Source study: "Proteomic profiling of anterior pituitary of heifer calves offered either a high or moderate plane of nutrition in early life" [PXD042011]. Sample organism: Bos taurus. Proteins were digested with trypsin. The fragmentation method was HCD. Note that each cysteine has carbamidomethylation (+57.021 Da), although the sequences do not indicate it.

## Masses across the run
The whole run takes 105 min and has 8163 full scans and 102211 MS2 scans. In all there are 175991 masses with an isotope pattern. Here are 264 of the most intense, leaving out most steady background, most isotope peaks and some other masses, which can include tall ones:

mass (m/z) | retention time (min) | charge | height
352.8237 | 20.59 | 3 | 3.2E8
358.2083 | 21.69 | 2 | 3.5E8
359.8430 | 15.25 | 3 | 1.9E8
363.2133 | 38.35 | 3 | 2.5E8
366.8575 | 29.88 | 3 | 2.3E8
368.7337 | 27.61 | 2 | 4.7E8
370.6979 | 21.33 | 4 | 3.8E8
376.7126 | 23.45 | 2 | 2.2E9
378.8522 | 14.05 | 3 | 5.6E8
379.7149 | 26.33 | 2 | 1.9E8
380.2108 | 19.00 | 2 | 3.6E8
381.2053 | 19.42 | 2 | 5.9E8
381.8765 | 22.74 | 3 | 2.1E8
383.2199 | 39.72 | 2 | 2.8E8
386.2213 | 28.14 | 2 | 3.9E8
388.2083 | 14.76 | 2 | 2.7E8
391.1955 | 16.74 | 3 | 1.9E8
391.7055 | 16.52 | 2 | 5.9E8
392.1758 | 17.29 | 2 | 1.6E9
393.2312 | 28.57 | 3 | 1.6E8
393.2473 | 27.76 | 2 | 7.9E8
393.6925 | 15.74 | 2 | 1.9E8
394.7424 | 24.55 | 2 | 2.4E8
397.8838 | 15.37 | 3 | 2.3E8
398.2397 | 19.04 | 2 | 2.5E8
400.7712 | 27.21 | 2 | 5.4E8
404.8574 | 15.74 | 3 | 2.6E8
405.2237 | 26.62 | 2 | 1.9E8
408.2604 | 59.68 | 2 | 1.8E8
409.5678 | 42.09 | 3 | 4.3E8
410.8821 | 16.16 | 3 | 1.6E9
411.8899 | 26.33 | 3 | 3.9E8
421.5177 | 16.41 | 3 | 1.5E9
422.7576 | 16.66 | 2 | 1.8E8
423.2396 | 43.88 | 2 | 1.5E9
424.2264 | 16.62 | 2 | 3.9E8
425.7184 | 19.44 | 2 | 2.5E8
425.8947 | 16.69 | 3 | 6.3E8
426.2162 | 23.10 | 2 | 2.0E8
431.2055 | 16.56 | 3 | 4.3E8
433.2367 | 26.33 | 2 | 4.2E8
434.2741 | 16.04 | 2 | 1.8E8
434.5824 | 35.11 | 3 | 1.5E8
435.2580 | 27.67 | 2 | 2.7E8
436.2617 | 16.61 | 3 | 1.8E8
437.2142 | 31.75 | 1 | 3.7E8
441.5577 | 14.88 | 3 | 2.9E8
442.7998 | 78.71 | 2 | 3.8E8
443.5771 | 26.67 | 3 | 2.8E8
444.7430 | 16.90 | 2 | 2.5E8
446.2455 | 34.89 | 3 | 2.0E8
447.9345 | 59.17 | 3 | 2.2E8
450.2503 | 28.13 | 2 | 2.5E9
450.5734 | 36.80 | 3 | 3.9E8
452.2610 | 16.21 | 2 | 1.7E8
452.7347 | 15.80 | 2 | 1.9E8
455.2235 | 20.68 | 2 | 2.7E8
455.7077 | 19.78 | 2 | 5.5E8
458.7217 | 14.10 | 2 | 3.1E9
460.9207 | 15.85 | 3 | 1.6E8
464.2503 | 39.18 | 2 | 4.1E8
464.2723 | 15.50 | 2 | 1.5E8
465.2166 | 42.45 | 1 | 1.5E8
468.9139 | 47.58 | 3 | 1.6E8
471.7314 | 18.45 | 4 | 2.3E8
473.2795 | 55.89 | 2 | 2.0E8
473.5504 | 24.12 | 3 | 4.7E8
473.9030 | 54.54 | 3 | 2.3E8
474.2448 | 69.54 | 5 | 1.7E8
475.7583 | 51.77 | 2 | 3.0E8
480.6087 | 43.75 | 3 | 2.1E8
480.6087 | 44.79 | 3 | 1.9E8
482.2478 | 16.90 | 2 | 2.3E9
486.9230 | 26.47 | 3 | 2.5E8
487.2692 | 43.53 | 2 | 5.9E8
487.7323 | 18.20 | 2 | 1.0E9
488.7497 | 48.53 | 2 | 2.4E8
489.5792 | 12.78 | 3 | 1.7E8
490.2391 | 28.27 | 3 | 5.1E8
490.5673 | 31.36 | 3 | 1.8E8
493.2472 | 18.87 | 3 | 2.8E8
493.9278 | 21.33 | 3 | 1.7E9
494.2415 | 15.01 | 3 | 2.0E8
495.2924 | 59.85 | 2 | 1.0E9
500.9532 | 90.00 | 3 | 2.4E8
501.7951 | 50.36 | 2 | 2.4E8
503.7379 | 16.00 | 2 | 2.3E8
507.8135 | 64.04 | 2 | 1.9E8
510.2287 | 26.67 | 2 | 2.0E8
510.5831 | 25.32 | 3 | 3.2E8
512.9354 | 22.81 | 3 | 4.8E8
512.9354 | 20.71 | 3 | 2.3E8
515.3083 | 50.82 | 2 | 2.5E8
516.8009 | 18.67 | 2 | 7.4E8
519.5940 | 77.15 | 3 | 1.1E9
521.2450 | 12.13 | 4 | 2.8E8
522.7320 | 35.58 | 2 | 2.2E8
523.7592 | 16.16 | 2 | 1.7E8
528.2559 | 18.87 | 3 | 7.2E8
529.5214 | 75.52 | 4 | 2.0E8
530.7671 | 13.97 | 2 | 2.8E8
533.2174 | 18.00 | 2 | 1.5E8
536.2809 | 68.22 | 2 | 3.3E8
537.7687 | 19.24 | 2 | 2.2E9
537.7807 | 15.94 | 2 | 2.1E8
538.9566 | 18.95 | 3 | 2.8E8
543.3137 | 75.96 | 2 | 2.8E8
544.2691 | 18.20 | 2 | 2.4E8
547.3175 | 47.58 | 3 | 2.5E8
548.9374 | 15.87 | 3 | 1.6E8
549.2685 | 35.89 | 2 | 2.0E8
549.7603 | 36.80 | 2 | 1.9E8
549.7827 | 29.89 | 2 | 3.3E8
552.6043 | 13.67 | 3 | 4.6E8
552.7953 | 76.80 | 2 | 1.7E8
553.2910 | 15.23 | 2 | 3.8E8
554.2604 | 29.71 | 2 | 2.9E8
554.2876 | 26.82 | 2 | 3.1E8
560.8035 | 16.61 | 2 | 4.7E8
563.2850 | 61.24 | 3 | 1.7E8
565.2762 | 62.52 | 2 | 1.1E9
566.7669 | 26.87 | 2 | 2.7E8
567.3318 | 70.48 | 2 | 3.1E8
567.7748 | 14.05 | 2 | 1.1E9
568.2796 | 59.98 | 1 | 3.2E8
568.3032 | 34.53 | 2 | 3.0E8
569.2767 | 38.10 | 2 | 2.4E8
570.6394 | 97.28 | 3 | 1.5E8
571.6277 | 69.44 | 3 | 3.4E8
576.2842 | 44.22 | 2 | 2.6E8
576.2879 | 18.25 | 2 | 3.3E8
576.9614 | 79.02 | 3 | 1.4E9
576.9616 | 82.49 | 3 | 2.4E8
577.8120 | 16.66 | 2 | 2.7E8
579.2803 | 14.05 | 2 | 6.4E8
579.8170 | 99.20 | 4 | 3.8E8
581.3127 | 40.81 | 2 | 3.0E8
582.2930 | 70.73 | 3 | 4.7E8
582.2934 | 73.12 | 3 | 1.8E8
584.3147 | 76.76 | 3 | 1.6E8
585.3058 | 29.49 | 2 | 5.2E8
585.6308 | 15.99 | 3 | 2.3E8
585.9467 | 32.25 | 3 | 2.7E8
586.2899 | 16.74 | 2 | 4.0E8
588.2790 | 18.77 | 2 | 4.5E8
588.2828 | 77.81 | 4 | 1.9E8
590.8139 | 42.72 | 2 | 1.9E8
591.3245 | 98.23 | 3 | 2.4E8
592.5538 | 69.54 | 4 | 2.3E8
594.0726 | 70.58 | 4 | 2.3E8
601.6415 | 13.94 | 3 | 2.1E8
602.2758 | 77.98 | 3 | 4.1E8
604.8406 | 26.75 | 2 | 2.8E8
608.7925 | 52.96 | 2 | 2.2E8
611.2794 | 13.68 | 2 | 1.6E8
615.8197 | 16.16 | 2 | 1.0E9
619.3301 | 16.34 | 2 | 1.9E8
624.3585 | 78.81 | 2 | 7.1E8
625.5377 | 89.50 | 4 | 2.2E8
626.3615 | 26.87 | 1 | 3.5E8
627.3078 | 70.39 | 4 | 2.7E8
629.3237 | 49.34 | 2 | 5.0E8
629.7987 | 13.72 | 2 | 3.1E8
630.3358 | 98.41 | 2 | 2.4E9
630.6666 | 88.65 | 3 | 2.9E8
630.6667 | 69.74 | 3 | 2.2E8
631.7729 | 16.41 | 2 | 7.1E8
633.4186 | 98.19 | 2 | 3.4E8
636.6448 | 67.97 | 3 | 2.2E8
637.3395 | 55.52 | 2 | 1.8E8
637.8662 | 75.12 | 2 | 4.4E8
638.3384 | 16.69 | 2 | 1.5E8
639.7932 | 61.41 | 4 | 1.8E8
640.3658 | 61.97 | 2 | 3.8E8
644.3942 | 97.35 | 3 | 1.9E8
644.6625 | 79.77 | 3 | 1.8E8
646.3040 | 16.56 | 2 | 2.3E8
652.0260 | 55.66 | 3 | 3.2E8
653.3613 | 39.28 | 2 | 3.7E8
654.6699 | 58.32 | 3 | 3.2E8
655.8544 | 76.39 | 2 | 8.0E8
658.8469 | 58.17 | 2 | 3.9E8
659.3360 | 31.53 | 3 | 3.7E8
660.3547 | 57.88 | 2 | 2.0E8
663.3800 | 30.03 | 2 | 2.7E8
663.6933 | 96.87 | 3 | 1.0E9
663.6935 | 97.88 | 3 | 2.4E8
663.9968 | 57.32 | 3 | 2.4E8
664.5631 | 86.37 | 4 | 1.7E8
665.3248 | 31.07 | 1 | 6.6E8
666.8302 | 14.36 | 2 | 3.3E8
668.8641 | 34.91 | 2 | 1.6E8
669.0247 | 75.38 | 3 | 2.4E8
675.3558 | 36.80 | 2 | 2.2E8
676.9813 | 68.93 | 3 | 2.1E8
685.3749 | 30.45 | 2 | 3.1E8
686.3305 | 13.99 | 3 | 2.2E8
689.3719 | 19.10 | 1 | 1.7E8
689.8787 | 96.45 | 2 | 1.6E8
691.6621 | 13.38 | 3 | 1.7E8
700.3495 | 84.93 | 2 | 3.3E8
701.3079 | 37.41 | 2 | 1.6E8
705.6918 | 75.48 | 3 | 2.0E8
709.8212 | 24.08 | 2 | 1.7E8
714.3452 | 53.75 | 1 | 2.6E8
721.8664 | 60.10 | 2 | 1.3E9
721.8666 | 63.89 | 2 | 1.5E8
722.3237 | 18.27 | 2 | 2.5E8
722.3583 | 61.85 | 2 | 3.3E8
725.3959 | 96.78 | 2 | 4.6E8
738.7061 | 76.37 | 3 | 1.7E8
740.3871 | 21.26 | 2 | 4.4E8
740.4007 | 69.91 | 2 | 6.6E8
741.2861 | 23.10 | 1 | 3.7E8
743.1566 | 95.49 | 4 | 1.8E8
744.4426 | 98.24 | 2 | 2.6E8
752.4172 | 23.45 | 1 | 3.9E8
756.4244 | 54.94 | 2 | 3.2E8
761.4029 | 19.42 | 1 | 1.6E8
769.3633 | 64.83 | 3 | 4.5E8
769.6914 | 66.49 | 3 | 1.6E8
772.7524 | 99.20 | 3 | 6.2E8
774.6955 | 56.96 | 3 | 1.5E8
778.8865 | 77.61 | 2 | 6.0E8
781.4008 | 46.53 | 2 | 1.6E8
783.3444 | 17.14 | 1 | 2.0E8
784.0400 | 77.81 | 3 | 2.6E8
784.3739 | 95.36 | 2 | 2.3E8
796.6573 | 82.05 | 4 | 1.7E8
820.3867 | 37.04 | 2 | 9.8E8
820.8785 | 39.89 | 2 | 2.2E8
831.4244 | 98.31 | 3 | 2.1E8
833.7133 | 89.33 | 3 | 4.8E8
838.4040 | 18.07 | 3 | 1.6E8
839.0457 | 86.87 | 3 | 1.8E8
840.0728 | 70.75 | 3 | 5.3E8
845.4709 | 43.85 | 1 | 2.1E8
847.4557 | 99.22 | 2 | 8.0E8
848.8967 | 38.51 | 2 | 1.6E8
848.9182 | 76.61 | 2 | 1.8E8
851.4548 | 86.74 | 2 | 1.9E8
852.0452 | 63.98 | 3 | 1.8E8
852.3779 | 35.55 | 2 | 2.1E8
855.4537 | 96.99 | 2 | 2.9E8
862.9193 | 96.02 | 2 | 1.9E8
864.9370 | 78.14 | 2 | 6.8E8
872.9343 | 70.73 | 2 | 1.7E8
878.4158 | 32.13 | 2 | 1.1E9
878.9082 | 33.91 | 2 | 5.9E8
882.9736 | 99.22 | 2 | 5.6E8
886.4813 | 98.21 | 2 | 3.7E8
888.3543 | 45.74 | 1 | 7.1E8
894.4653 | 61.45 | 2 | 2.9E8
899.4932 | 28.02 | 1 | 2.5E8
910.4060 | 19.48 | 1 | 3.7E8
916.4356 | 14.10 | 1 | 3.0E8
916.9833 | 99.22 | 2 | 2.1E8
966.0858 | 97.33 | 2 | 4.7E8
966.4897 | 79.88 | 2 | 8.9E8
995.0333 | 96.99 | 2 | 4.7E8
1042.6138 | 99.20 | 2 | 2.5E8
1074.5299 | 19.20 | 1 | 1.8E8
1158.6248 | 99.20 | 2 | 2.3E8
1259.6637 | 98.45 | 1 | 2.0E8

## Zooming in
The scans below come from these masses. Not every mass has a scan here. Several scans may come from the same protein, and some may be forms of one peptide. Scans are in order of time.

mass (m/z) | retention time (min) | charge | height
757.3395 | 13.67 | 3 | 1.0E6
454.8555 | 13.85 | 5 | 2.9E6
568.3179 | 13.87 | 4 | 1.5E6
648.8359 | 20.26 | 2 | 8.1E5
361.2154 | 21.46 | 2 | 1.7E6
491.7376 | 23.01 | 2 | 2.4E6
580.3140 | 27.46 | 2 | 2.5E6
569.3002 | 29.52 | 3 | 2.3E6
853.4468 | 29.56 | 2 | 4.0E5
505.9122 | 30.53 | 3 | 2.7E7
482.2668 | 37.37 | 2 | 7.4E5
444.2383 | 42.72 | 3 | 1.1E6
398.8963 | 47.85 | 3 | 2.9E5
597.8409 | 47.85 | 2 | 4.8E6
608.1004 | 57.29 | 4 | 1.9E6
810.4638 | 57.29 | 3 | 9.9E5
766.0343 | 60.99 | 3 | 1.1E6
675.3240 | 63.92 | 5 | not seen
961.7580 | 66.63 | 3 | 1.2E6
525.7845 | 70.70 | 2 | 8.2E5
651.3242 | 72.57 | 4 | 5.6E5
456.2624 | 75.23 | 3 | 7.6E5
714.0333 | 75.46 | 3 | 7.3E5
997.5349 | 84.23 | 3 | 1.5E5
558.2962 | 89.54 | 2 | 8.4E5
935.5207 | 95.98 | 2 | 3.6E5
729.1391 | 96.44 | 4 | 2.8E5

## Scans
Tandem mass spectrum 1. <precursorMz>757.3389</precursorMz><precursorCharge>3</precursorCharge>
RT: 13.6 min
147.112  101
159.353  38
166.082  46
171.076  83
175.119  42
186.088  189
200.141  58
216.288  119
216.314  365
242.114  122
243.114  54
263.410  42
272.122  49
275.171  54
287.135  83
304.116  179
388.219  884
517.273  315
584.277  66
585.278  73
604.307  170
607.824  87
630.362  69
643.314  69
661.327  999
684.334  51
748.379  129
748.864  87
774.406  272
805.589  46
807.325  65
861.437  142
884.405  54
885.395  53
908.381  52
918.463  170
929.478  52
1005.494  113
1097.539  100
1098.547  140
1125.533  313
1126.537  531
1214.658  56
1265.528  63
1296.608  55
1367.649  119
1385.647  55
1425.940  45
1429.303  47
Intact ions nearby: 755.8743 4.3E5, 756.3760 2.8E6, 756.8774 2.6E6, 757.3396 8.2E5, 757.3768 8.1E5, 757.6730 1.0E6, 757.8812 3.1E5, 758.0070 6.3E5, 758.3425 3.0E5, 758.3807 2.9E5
Assignments: y1 (175.119), b2 (186.088), internal GSP (242.114), internal SPS (272.122), b3 (287.135), y5 (517.273), y6 (604.307), y7-H2O (643.314), y7 (661.327), y8 (774.406), y9 (861.437), y10 (918.463), y11 (1005.494), b12 (1265.528)
Shortlist:
#1 GQTPNHSQQDGDSGSLGSPSASR (prob. 90%)

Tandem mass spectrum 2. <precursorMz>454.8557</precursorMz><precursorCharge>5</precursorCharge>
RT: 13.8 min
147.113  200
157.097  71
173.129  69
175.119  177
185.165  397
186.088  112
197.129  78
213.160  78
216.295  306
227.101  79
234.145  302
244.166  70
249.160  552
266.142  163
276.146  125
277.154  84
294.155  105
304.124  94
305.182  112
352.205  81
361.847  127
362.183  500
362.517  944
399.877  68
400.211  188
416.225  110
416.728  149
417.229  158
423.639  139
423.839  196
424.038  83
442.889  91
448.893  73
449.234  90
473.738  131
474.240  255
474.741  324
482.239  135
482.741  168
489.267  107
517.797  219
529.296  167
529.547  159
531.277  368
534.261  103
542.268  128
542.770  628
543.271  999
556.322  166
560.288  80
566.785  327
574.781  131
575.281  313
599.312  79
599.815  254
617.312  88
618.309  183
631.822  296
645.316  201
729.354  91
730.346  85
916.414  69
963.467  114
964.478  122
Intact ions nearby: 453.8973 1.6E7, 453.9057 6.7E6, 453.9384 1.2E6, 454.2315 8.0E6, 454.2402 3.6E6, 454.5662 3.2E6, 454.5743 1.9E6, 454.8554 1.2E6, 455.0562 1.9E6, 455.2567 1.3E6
Assignments: y1 (147.113), b2 (157.097), y5^2 (266.142), b3-H2O (276.146), b3 (294.155), y3 (305.182), y19^5 (423.639), y19^5 M+1 (423.839), y19^5 M+2 (424.038), y5 (531.277)
Shortlist:
#1 GVHLRPVNQTARPNAKPESAK (prob. 90%)

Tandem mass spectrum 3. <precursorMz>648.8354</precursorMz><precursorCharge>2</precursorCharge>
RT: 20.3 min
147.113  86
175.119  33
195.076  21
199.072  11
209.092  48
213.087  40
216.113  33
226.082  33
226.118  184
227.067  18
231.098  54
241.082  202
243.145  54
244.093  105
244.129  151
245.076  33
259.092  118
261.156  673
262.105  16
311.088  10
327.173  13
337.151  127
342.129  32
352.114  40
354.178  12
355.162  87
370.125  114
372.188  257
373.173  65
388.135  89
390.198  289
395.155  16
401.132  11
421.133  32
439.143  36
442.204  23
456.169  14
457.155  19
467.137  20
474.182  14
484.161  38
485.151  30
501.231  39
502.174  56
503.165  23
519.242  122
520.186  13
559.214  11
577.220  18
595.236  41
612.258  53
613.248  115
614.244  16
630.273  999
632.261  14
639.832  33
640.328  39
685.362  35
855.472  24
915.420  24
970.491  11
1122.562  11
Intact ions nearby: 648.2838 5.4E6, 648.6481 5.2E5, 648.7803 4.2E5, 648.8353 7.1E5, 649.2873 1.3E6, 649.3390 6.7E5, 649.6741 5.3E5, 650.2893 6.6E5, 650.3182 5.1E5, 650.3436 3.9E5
Assignments: y1 (175.119), b2-H2O (226.082), b2-NH3 (227.067), b2 (244.093), b3-H2O (354.178), b3-NH3 (355.162), b3 (372.188), b4 (501.231), b5-H2O (612.258), b5-NH3 (613.248), b5 (630.273), precursor-H2O^2 (639.832), precursor-NH3^2 (640.328), b9 (1122.562)
Shortlist:
#1 ENKEENKHIR (prob. 90%)

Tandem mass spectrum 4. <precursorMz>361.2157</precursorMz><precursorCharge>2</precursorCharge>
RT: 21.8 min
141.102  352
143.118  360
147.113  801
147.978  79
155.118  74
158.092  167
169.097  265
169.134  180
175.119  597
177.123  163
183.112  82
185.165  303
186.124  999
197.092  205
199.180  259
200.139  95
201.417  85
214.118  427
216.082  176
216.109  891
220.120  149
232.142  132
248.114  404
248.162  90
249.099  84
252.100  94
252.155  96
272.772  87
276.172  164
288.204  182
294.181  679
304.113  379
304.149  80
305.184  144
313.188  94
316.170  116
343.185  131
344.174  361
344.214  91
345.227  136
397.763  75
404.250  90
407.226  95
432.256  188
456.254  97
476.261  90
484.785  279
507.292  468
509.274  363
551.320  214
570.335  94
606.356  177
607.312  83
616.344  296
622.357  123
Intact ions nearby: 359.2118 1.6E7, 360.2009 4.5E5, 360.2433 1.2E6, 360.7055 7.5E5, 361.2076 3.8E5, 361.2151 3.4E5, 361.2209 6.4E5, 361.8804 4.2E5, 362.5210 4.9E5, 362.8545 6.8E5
Assignments: y1 (147.113), a2 (185.165), y2 (248.162), y3 (305.184), y5 (509.274), y6 (622.357)
Shortlist:
#1 VLGFGTK (prob. 90%)

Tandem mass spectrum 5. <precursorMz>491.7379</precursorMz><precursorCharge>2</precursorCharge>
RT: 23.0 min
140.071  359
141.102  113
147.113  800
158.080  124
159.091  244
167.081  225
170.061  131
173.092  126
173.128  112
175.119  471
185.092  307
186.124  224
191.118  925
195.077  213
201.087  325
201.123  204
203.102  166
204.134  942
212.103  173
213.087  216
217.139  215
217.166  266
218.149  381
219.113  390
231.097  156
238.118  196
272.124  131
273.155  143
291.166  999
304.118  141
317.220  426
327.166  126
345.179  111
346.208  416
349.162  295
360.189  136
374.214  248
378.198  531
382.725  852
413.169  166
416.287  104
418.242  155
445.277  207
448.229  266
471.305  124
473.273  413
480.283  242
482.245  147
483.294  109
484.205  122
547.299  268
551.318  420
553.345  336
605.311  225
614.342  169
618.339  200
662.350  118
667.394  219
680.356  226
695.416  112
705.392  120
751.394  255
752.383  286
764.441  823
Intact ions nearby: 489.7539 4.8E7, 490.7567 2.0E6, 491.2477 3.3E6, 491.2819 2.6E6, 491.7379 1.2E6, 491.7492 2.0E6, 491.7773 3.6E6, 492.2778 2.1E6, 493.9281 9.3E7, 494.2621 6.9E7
Assignments: y1 (147.113), y2-NH3 (201.123), a2 (203.102), b2-H2O (213.087), y2 (218.149), b2 (231.097), y4 (346.208), y5 (445.277), y6 (605.311)
Shortlist:
#1 ETFCVGAAK (prob. 99%)
Probable second peptide in the scan: ETAEAYLGK, 2+, precursor 491.25. Ions: y2 (204.134), y3 (317.220), y4 (480.283), y5 (551.318), y7 (751.394)

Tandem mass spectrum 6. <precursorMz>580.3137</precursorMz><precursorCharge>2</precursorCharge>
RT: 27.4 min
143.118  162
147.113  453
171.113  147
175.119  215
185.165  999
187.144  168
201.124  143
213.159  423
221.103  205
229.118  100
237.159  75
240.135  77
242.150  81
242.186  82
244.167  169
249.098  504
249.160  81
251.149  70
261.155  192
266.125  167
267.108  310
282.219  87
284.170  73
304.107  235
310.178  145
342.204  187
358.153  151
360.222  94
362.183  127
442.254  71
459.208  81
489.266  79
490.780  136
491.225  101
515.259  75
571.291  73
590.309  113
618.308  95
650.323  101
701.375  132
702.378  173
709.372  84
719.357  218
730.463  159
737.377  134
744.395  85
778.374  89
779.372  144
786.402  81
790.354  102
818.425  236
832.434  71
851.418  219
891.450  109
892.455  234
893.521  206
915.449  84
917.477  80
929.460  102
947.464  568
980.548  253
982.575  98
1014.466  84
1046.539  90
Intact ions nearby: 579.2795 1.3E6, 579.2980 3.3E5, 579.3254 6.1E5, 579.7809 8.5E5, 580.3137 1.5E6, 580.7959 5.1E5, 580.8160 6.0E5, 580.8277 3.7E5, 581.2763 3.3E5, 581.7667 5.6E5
Assignments: y1 (147.113), a2 (185.165), b2 (213.159), y2 (261.155), b3 (342.204), y3 (360.222), internal EVTE (459.208), y4 (489.266), y9-NH3^2 (515.259), y5 (618.308), y6 (719.357), y7 (818.425), y8-H2O (929.460), y8 (947.464), y9 (1046.539)
Shortlist:
#1 LVEVTEEVNK (prob. 99%)

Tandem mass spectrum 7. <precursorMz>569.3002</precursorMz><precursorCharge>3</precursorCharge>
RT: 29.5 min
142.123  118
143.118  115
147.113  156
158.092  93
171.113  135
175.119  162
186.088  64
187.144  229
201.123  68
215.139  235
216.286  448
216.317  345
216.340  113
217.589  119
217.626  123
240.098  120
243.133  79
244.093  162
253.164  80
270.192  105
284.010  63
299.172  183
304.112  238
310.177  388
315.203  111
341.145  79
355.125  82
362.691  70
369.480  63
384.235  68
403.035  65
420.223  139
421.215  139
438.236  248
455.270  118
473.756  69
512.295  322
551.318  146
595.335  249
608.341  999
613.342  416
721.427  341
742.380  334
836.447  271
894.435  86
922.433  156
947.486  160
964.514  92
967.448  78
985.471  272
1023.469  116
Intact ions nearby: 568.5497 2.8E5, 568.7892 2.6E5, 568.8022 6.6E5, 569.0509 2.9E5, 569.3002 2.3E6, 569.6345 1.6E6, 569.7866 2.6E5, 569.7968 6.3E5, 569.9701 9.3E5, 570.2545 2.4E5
Assignments: internal LG-CO (143.118), y1 (147.113), internal NA-CO (158.092), internal LG (171.113), internal NA (186.088), internal QD (244.093), b2-NH3 (253.164), b2 (270.192), internal GIQ (299.172), y2 (310.177), b7-H2O^2 (362.691), b3 (384.235), y3-H2O (420.223), y3-NH3 (421.215), y3 (438.236), b4 (455.270), y8-H2O^2 (473.756), b5 (512.295), y4 (551.318), b6-H2O (595.335), y5 (608.341), b6 (613.342), y6 (721.427), b7 (742.380), y7 (836.447), y8-NH3 (947.486), y8 (964.514), b9-H2O (967.448), b9 (985.471)
Shortlist:
#1 LRNAGTEQDLGIQYK (prob. 99%)

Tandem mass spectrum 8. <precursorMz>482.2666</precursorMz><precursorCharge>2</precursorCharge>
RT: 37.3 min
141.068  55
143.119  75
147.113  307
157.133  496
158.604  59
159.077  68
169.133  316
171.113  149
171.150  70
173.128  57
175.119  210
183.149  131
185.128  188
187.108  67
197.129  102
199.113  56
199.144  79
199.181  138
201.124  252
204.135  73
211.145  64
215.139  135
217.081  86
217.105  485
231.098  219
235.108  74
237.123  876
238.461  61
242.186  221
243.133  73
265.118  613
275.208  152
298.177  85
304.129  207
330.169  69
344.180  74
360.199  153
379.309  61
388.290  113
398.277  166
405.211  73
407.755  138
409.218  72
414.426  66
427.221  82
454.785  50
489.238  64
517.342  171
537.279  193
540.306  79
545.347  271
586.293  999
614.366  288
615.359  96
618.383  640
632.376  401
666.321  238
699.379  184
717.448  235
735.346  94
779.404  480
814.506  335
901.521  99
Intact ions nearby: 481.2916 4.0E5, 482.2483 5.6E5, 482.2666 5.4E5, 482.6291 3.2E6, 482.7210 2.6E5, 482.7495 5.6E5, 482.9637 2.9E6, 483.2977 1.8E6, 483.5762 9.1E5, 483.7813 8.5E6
Assignments: a2 (157.133), y1 (175.119), b2 (185.128), y3 (409.218), y4 (537.279), y5 (666.321), y6 (779.404)
Shortlist:
#1 AILEQSFR (prob. 98%)
Probable second peptide in the scan: KVVAFSPVTELKK, 3+, precursor 482.63. Ions: y1 (147.113), y2 (275.208), y3 (388.290), b4 (398.277), b5 (545.347), y5 (618.383), b6 (632.376), y6 (717.448), y7 (814.506)

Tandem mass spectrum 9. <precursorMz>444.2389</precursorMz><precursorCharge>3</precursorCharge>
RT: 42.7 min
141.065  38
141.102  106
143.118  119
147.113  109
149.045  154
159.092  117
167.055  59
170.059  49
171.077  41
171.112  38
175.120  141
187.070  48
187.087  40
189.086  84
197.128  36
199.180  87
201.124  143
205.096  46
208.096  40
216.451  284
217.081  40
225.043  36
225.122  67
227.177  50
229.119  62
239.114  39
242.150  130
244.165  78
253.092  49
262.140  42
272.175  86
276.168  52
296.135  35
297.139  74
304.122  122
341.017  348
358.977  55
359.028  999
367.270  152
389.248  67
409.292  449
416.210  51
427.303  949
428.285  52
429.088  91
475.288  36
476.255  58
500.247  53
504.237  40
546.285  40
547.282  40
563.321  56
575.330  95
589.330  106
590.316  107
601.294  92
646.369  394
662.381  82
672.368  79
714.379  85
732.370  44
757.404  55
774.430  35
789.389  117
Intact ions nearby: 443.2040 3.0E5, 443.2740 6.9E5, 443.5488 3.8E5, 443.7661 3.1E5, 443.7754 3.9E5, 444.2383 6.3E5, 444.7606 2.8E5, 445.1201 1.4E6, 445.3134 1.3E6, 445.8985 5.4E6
Assignments: y1 (147.113), b2-H2O (187.087), b2 (205.096), y2 (262.140), y4 (500.247), y5 (601.294), y6 (714.379)
Shortlist:
#1 FGEGIIITTHDK (prob. 90%)

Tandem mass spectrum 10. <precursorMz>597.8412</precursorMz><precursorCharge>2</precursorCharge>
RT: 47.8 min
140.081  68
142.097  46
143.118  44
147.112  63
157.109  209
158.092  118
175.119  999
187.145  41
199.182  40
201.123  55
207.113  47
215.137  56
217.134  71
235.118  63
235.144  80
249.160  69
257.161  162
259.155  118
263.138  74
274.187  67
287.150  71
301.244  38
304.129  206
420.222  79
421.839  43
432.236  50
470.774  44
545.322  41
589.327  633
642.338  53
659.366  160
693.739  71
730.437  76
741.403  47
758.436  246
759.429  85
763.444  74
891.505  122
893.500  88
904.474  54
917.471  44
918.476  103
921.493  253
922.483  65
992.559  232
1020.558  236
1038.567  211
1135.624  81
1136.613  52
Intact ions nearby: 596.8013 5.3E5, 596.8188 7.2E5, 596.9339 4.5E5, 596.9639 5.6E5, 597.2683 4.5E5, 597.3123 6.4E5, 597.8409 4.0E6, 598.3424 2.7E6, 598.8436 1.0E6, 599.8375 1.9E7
Assignments: y1-H2O (157.109), y1-NH3 (158.092), y1 (175.119), internal VY-CO (235.144), y2-NH3 (257.161), internal VY (263.138), y2 (274.187), b2-NH3 (287.150), y3-NH3 (420.222), b3 (432.236), b4 (545.322), precursor-NH3^2 (589.327), b5-NH3 (642.338), b5 (659.366), a6 (730.437), b6-NH3 (741.403), b6 (758.436), y6 (763.444), y7 (891.505), a7 (893.500), b7-NH3 (904.474), b7 (921.493), b8 (1020.558), y8 (1038.567)
Shortlist:
#1 RFQINVYVR (prob. 99%)

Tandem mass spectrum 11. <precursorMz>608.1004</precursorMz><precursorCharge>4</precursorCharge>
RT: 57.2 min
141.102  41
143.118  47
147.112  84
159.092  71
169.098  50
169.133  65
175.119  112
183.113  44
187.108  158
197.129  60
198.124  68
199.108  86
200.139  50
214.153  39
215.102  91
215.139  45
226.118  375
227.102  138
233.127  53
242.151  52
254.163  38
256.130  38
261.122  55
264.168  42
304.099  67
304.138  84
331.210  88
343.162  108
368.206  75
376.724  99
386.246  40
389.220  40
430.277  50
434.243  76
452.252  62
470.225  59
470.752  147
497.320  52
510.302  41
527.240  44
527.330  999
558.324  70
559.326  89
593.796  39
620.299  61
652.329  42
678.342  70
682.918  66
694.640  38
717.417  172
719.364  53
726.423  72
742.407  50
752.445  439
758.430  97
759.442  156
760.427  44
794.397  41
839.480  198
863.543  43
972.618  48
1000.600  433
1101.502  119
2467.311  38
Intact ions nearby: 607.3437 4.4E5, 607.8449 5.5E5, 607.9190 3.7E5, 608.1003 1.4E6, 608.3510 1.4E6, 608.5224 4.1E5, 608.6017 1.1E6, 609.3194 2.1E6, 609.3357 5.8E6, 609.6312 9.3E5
Assignments: internal PV-CO (169.133), y1 (175.119), internal PV (197.129), internal PQ-CO (198.124), internal PE-CO (199.108), internal PQ (226.118), internal PE (227.102), y5^2 (264.168), y3 (331.210), y7-NH3^2 (368.206), y7^2 (376.724), y4 (430.277), internal PGPLS (452.252), b4 (497.320), y5-NH3 (510.302), y5 (527.330), b13^2 (682.918), b14-H2O^2 (717.417), b14^2 (726.423), y7 (752.445), y22^3 (758.430), b16^2 (839.480), b8 (863.543), b9 (1000.600)
Shortlist:
#1 RIINLGPVHPGPLSPEPQPVGVR (prob. 99%)

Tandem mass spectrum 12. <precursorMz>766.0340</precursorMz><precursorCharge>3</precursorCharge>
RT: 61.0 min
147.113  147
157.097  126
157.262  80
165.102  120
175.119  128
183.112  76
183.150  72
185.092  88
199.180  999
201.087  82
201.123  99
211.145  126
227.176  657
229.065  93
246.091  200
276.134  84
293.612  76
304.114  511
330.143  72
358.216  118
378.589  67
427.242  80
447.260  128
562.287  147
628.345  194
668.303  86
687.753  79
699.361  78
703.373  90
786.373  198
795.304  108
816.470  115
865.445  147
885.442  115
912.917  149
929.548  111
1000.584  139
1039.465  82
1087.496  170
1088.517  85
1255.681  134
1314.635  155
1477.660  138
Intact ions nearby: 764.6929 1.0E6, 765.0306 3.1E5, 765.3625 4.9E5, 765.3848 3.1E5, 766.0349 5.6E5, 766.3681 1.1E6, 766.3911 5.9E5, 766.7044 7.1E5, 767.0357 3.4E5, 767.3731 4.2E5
Assignments: y1 (147.113), internal PS-CO (157.097), internal LS-H2O (183.112), internal PS (185.092), a2 (199.180), internal LS (201.123), b2 (227.176), internal MN (246.091), b3 (358.216), y4 (447.260), y5 (562.287), y7 (786.373), y8 (885.442), y16^2 (912.917), y10 (1087.496), y12 (1314.635)
Shortlist:
#1 LIMNPSYYNLSDVSHDSVNK (prob. 99%)

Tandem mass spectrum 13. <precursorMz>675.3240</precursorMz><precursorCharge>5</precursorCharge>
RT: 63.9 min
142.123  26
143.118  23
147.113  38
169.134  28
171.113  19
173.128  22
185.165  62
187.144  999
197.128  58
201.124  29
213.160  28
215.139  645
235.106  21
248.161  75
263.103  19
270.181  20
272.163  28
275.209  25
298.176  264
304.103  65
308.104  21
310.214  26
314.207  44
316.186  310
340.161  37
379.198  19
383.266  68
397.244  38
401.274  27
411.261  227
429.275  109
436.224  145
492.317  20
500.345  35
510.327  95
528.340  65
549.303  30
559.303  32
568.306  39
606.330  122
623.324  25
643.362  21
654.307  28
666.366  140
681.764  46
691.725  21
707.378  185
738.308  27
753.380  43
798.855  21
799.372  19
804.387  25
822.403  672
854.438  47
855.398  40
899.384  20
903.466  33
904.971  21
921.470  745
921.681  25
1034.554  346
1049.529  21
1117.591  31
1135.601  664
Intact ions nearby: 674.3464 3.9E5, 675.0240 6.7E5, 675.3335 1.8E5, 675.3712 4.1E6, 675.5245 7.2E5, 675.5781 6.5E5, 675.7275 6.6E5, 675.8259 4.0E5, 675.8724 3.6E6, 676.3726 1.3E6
Assignments: b12^2 (623.324), y11^2 (681.764), y12^2 (738.308), b21^3 (753.380), y21^3 (804.387), y7 (899.384), b10 (1049.529)
Shortlist:
#1 VSIHSLGHMSPVLSPQNLLSCDTHNQQGCR (prob. 60%)
#2 none of these (prob. 40%)
Probable second peptide in the scan: TLTIVDTGIGMTK, 2+, precursor 675.37. Ions: y1 (147.113), b2 (215.139), y2 (248.161), b3 (316.186), y3 (379.198), y4 (436.224), b5 (528.340), y5 (549.303), y6 (606.330), b6 (643.362), y7 (707.378), y8 (822.403), y9 (921.470), y10 (1034.554), y11 (1135.601)

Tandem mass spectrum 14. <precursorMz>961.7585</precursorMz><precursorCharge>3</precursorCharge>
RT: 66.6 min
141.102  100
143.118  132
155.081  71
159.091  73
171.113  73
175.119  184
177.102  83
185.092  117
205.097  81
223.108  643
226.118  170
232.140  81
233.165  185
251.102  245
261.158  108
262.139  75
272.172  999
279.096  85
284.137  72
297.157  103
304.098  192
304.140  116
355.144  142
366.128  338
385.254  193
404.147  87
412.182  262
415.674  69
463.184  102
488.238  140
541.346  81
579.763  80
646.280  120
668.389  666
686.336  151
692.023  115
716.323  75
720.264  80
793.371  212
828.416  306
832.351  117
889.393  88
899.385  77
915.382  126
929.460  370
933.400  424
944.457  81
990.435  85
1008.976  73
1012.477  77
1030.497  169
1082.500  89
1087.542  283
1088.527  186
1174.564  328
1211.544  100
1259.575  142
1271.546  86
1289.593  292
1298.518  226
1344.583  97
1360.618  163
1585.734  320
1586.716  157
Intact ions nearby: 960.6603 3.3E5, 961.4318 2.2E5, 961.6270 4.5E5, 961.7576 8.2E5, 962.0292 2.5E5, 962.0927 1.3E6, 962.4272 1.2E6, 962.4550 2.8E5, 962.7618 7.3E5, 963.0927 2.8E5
Assignments: internal PG (155.081), imm W (159.091), y1 (175.119), a2 (223.108), internal PGA (226.118), b2 (251.102), y2 (272.172), internal YD (279.096), internal PW (284.137), internal PGAA (297.157), internal PPC (355.144), b3 (366.128), y3 (385.254), internal PGAAD (412.182), b4 (463.184), y5 (668.389), b6 (720.264), y15^2 (793.371), y6 (828.416), y7 (929.460), y8 (1030.497), y20^2 (1082.500), y9 (1087.542), y10 (1174.564), y23^2 (1259.575), y11 (1289.593), b11 (1298.518), y12 (1360.618), y15 (1585.734)
Shortlist:
#1 SYDPPCPGHWTPGAADSGTTCPWLPR (prob. 99%)

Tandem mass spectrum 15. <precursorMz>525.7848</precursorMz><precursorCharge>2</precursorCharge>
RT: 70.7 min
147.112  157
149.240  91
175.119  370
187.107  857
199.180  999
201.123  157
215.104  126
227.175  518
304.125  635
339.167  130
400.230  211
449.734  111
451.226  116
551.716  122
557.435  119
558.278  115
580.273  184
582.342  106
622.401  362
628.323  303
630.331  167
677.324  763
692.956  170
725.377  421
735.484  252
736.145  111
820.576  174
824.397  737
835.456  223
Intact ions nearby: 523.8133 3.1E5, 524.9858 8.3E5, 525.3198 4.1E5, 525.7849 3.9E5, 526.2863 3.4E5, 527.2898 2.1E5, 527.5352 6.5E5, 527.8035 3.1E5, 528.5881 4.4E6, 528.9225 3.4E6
Assignments: y1 (175.119), a2 (199.180), b2 (227.175), y5^2 (339.167), y3 (451.226), y4 (580.273), y5 (677.324), y6 (824.397)
Shortlist:
#1 LIFPEFER (prob. 99%)

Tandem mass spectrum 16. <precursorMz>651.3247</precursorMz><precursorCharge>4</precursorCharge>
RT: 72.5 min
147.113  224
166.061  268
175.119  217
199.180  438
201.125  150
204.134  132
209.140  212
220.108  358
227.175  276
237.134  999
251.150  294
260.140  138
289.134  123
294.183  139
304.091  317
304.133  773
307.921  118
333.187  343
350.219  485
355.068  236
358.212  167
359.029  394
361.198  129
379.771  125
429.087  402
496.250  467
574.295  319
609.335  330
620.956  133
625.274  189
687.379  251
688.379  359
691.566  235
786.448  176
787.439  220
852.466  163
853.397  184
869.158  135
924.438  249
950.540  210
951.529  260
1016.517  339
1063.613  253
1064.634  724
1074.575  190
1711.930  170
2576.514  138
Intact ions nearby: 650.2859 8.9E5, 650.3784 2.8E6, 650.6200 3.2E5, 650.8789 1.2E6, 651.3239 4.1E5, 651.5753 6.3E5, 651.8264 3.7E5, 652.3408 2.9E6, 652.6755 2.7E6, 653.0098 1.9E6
Assignments: y1 (175.119), b5-H2O^2 (304.133), y3 (333.187), y4 (496.250), y5 (609.335), b5 (625.274), y8 (1016.517)
Shortlist:
#1 DMHQILDAYENKKPFYLYTGR (prob. 90%)

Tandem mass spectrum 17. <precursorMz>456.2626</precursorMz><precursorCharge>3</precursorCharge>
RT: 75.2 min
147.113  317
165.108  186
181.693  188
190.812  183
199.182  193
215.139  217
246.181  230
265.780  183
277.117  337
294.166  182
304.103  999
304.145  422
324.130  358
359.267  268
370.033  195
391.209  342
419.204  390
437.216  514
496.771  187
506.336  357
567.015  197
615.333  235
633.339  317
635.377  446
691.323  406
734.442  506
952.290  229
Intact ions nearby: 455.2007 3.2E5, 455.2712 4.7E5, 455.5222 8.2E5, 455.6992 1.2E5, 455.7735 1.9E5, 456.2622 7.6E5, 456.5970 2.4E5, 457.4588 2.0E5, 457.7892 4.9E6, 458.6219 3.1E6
Assignments: y1 (147.113), y2 (246.181), internal EF (277.117), b3 (324.130), y3 (359.267), b4-H2O (419.204), b4 (437.216), y4 (506.336), b6-H2O (615.333), b6 (633.339), y5 (635.377), y6 (734.442)
Shortlist:
#1 EGHLPVVEFLVK (prob. 99%)

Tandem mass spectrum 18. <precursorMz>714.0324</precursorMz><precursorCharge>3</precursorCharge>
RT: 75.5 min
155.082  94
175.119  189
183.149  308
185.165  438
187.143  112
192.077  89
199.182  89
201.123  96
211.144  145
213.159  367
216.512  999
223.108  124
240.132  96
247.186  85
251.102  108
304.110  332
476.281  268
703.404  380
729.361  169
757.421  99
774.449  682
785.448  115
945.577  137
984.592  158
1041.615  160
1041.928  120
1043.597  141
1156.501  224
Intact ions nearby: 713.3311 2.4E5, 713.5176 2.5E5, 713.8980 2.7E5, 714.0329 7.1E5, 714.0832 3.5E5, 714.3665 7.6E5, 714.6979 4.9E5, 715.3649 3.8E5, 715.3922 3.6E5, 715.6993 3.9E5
Assignments: internal PG (155.082), y1 (175.119), a2 (183.149), internal LS (201.123), b2 (211.144), y4 (476.281), y6 (703.404), y7-NH3 (757.421), y7 (774.449), y9 (984.592), y10 (1041.615), b11 (1156.501)
Shortlist:
#1 IPGFEHASMEGPIANLSTLR (prob. 90%)

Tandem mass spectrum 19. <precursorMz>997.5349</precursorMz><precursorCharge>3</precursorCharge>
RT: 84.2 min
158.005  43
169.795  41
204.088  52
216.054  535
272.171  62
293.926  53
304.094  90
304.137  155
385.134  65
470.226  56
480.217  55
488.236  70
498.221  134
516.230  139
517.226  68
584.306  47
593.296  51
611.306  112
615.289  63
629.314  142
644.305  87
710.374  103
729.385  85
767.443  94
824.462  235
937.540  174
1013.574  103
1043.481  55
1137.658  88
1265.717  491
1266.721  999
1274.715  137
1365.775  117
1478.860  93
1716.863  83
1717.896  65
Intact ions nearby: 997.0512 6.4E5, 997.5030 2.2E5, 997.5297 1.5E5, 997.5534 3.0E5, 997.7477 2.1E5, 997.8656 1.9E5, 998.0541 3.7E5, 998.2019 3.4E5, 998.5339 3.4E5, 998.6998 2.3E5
Assignments: y2 (272.171), y7 (767.443), y8 (824.462), y9 (937.540), y11 (1137.658), y12 (1274.715), b16 (1716.863)
Shortlist:
#1 LGTVRPSSFVANMNEIHTVLGPGEVLPR (prob. 60%)
#2 none of these (prob. 40%)

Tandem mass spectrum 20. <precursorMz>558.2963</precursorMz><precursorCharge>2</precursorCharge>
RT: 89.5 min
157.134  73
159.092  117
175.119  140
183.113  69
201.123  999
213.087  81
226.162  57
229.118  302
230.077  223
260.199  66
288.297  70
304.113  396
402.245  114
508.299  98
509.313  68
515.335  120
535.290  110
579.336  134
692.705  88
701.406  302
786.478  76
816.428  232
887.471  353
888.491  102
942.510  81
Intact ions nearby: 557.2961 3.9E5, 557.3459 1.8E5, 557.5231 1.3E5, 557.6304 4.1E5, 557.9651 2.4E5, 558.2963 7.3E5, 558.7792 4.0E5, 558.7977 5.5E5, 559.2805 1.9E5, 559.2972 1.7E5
Assignments: imm W (159.092), y1 (175.119), a2 (201.123), b2 (229.118), y3 (402.245), y4 (515.335), y5 (701.406), y6 (816.428), y7 (887.471)
Shortlist:
#1 DLADWLNIR (prob. 99%)

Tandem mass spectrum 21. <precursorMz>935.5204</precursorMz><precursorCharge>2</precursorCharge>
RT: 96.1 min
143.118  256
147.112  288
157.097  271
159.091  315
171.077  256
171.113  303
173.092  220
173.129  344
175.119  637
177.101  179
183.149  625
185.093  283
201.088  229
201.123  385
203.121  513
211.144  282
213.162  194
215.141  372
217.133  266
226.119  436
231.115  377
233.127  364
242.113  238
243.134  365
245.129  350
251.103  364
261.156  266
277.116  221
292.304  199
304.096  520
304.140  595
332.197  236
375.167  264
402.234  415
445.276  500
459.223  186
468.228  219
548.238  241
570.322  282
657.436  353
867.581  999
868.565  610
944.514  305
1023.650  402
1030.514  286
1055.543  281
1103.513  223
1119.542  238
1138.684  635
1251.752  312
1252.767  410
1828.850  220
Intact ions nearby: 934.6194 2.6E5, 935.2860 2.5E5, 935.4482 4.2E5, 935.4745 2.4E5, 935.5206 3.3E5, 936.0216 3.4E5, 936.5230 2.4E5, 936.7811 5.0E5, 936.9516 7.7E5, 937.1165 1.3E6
Assignments: y1 (147.112), a2 (203.121), b2 (231.115), y2 (261.156), y3 (332.197), y4 (445.276), b5 (548.238), y6 (657.436), y8 (867.581), y10 (1023.650), y11 (1138.684), y12 (1251.752)
Shortlist:
#1 MVTSEALDGVPILVLANK (prob. 99%)

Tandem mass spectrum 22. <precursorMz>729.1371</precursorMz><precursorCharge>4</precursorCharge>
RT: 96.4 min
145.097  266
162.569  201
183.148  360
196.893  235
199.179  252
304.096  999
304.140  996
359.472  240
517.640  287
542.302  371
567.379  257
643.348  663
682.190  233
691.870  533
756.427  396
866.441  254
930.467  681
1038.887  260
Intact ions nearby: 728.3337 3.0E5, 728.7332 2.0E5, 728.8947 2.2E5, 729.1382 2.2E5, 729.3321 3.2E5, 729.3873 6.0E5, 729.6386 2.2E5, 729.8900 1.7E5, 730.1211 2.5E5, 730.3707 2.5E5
Assignments: y5 (542.302), y6 (643.348), y7 (756.427), b8 (930.467)
Shortlist:
#1 YRIPADVDPLAITSSLSSDGVLTVNGPR (prob. 60%)
#2 none of these (prob. 40%)

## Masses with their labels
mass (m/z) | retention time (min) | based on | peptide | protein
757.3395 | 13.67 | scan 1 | GQTPNHSQQDGDSGSLGSPSASR | SMPD3
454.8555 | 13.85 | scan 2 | GVHLRPVNQTARPNAKPESAK | SHTN1
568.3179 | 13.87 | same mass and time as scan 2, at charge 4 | GVHLRPVNQTARPNAKPESAK | SHTN1
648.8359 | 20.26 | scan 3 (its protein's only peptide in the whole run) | ENKEENKHIR | CASP8AP2 (rests on one peptide)
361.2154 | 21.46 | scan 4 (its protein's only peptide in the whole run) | VLGFGTK | BCL2L14 (rests on one peptide)
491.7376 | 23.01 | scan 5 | ETFCVGAAK | FAIM
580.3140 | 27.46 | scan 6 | LVEVTEEVNK | SHTN1
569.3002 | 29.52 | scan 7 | LRNAGTEQDLGIQYK | CTNNA1
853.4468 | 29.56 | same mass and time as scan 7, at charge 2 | LRNAGTEQDLGIQYK | CTNNA1
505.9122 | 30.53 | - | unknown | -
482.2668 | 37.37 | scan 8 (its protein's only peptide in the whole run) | AILEQSFR | TRIM29 (rests on one peptide)
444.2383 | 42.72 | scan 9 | FGEGIIITTHDK | ascc3
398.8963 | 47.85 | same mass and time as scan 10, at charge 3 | RFQINVYVR | SCARB2
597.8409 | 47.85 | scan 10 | RFQINVYVR | SCARB2
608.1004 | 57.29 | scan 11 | RIINLGPVHPGPLSPEPQPVGVR | PIP4P1
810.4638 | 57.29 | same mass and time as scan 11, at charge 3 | RIINLGPVHPGPLSPEPQPVGVR | PIP4P1
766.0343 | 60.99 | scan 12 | LIMNPSYYNLSDVSHDSVNK | ascc3
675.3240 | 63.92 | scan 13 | VSIHSLGHMSPVLSPQNLLSCDTHNQQGCR (uncertain) | TINAGL1, if the peptide is right
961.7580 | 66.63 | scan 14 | SYDPPCPGHWTPGAADSGTTCPWLPR | NOL3
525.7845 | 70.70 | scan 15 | LIFPEFER | GUCY1A1
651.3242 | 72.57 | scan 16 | DMHQILDAYENKKPFYLYTGR | WARS1
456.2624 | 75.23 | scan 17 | EGHLPVVEFLVK | CDKN2C
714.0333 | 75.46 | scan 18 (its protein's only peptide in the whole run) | IPGFEHASMEGPIANLSTLR | CFAP36 (rests on one peptide)
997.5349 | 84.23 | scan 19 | LGTVRPSSFVANMNEIHTVLGPGEVLPR (uncertain) | TINAGL1, if the peptide is right
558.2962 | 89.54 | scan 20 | DLADWLNIR | ascc3
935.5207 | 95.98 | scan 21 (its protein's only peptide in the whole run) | MVTSEALDGVPILVLANK | ARFRP1 (rests on one peptide)
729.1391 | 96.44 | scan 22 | YRIPADVDPLAITSSLSSDGVLTVNGPR (uncertain) | CRYAB, if the peptide is right

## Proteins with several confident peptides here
- Scans 2 and 6: 2 peptides of Shootin-1 (SHTN1, A0A3Q1MCX8). These scans cover residues 172-181 and 421-441 of its 628 residues.
- Scans 9, 12 and 20: 3 peptides of Activating signal cointegrator 1 complex subunit 3 (ascc3, E1BNG3). These scans cover residues 861-872, 1498-1506 and 1763-1782 of its 2201 residues.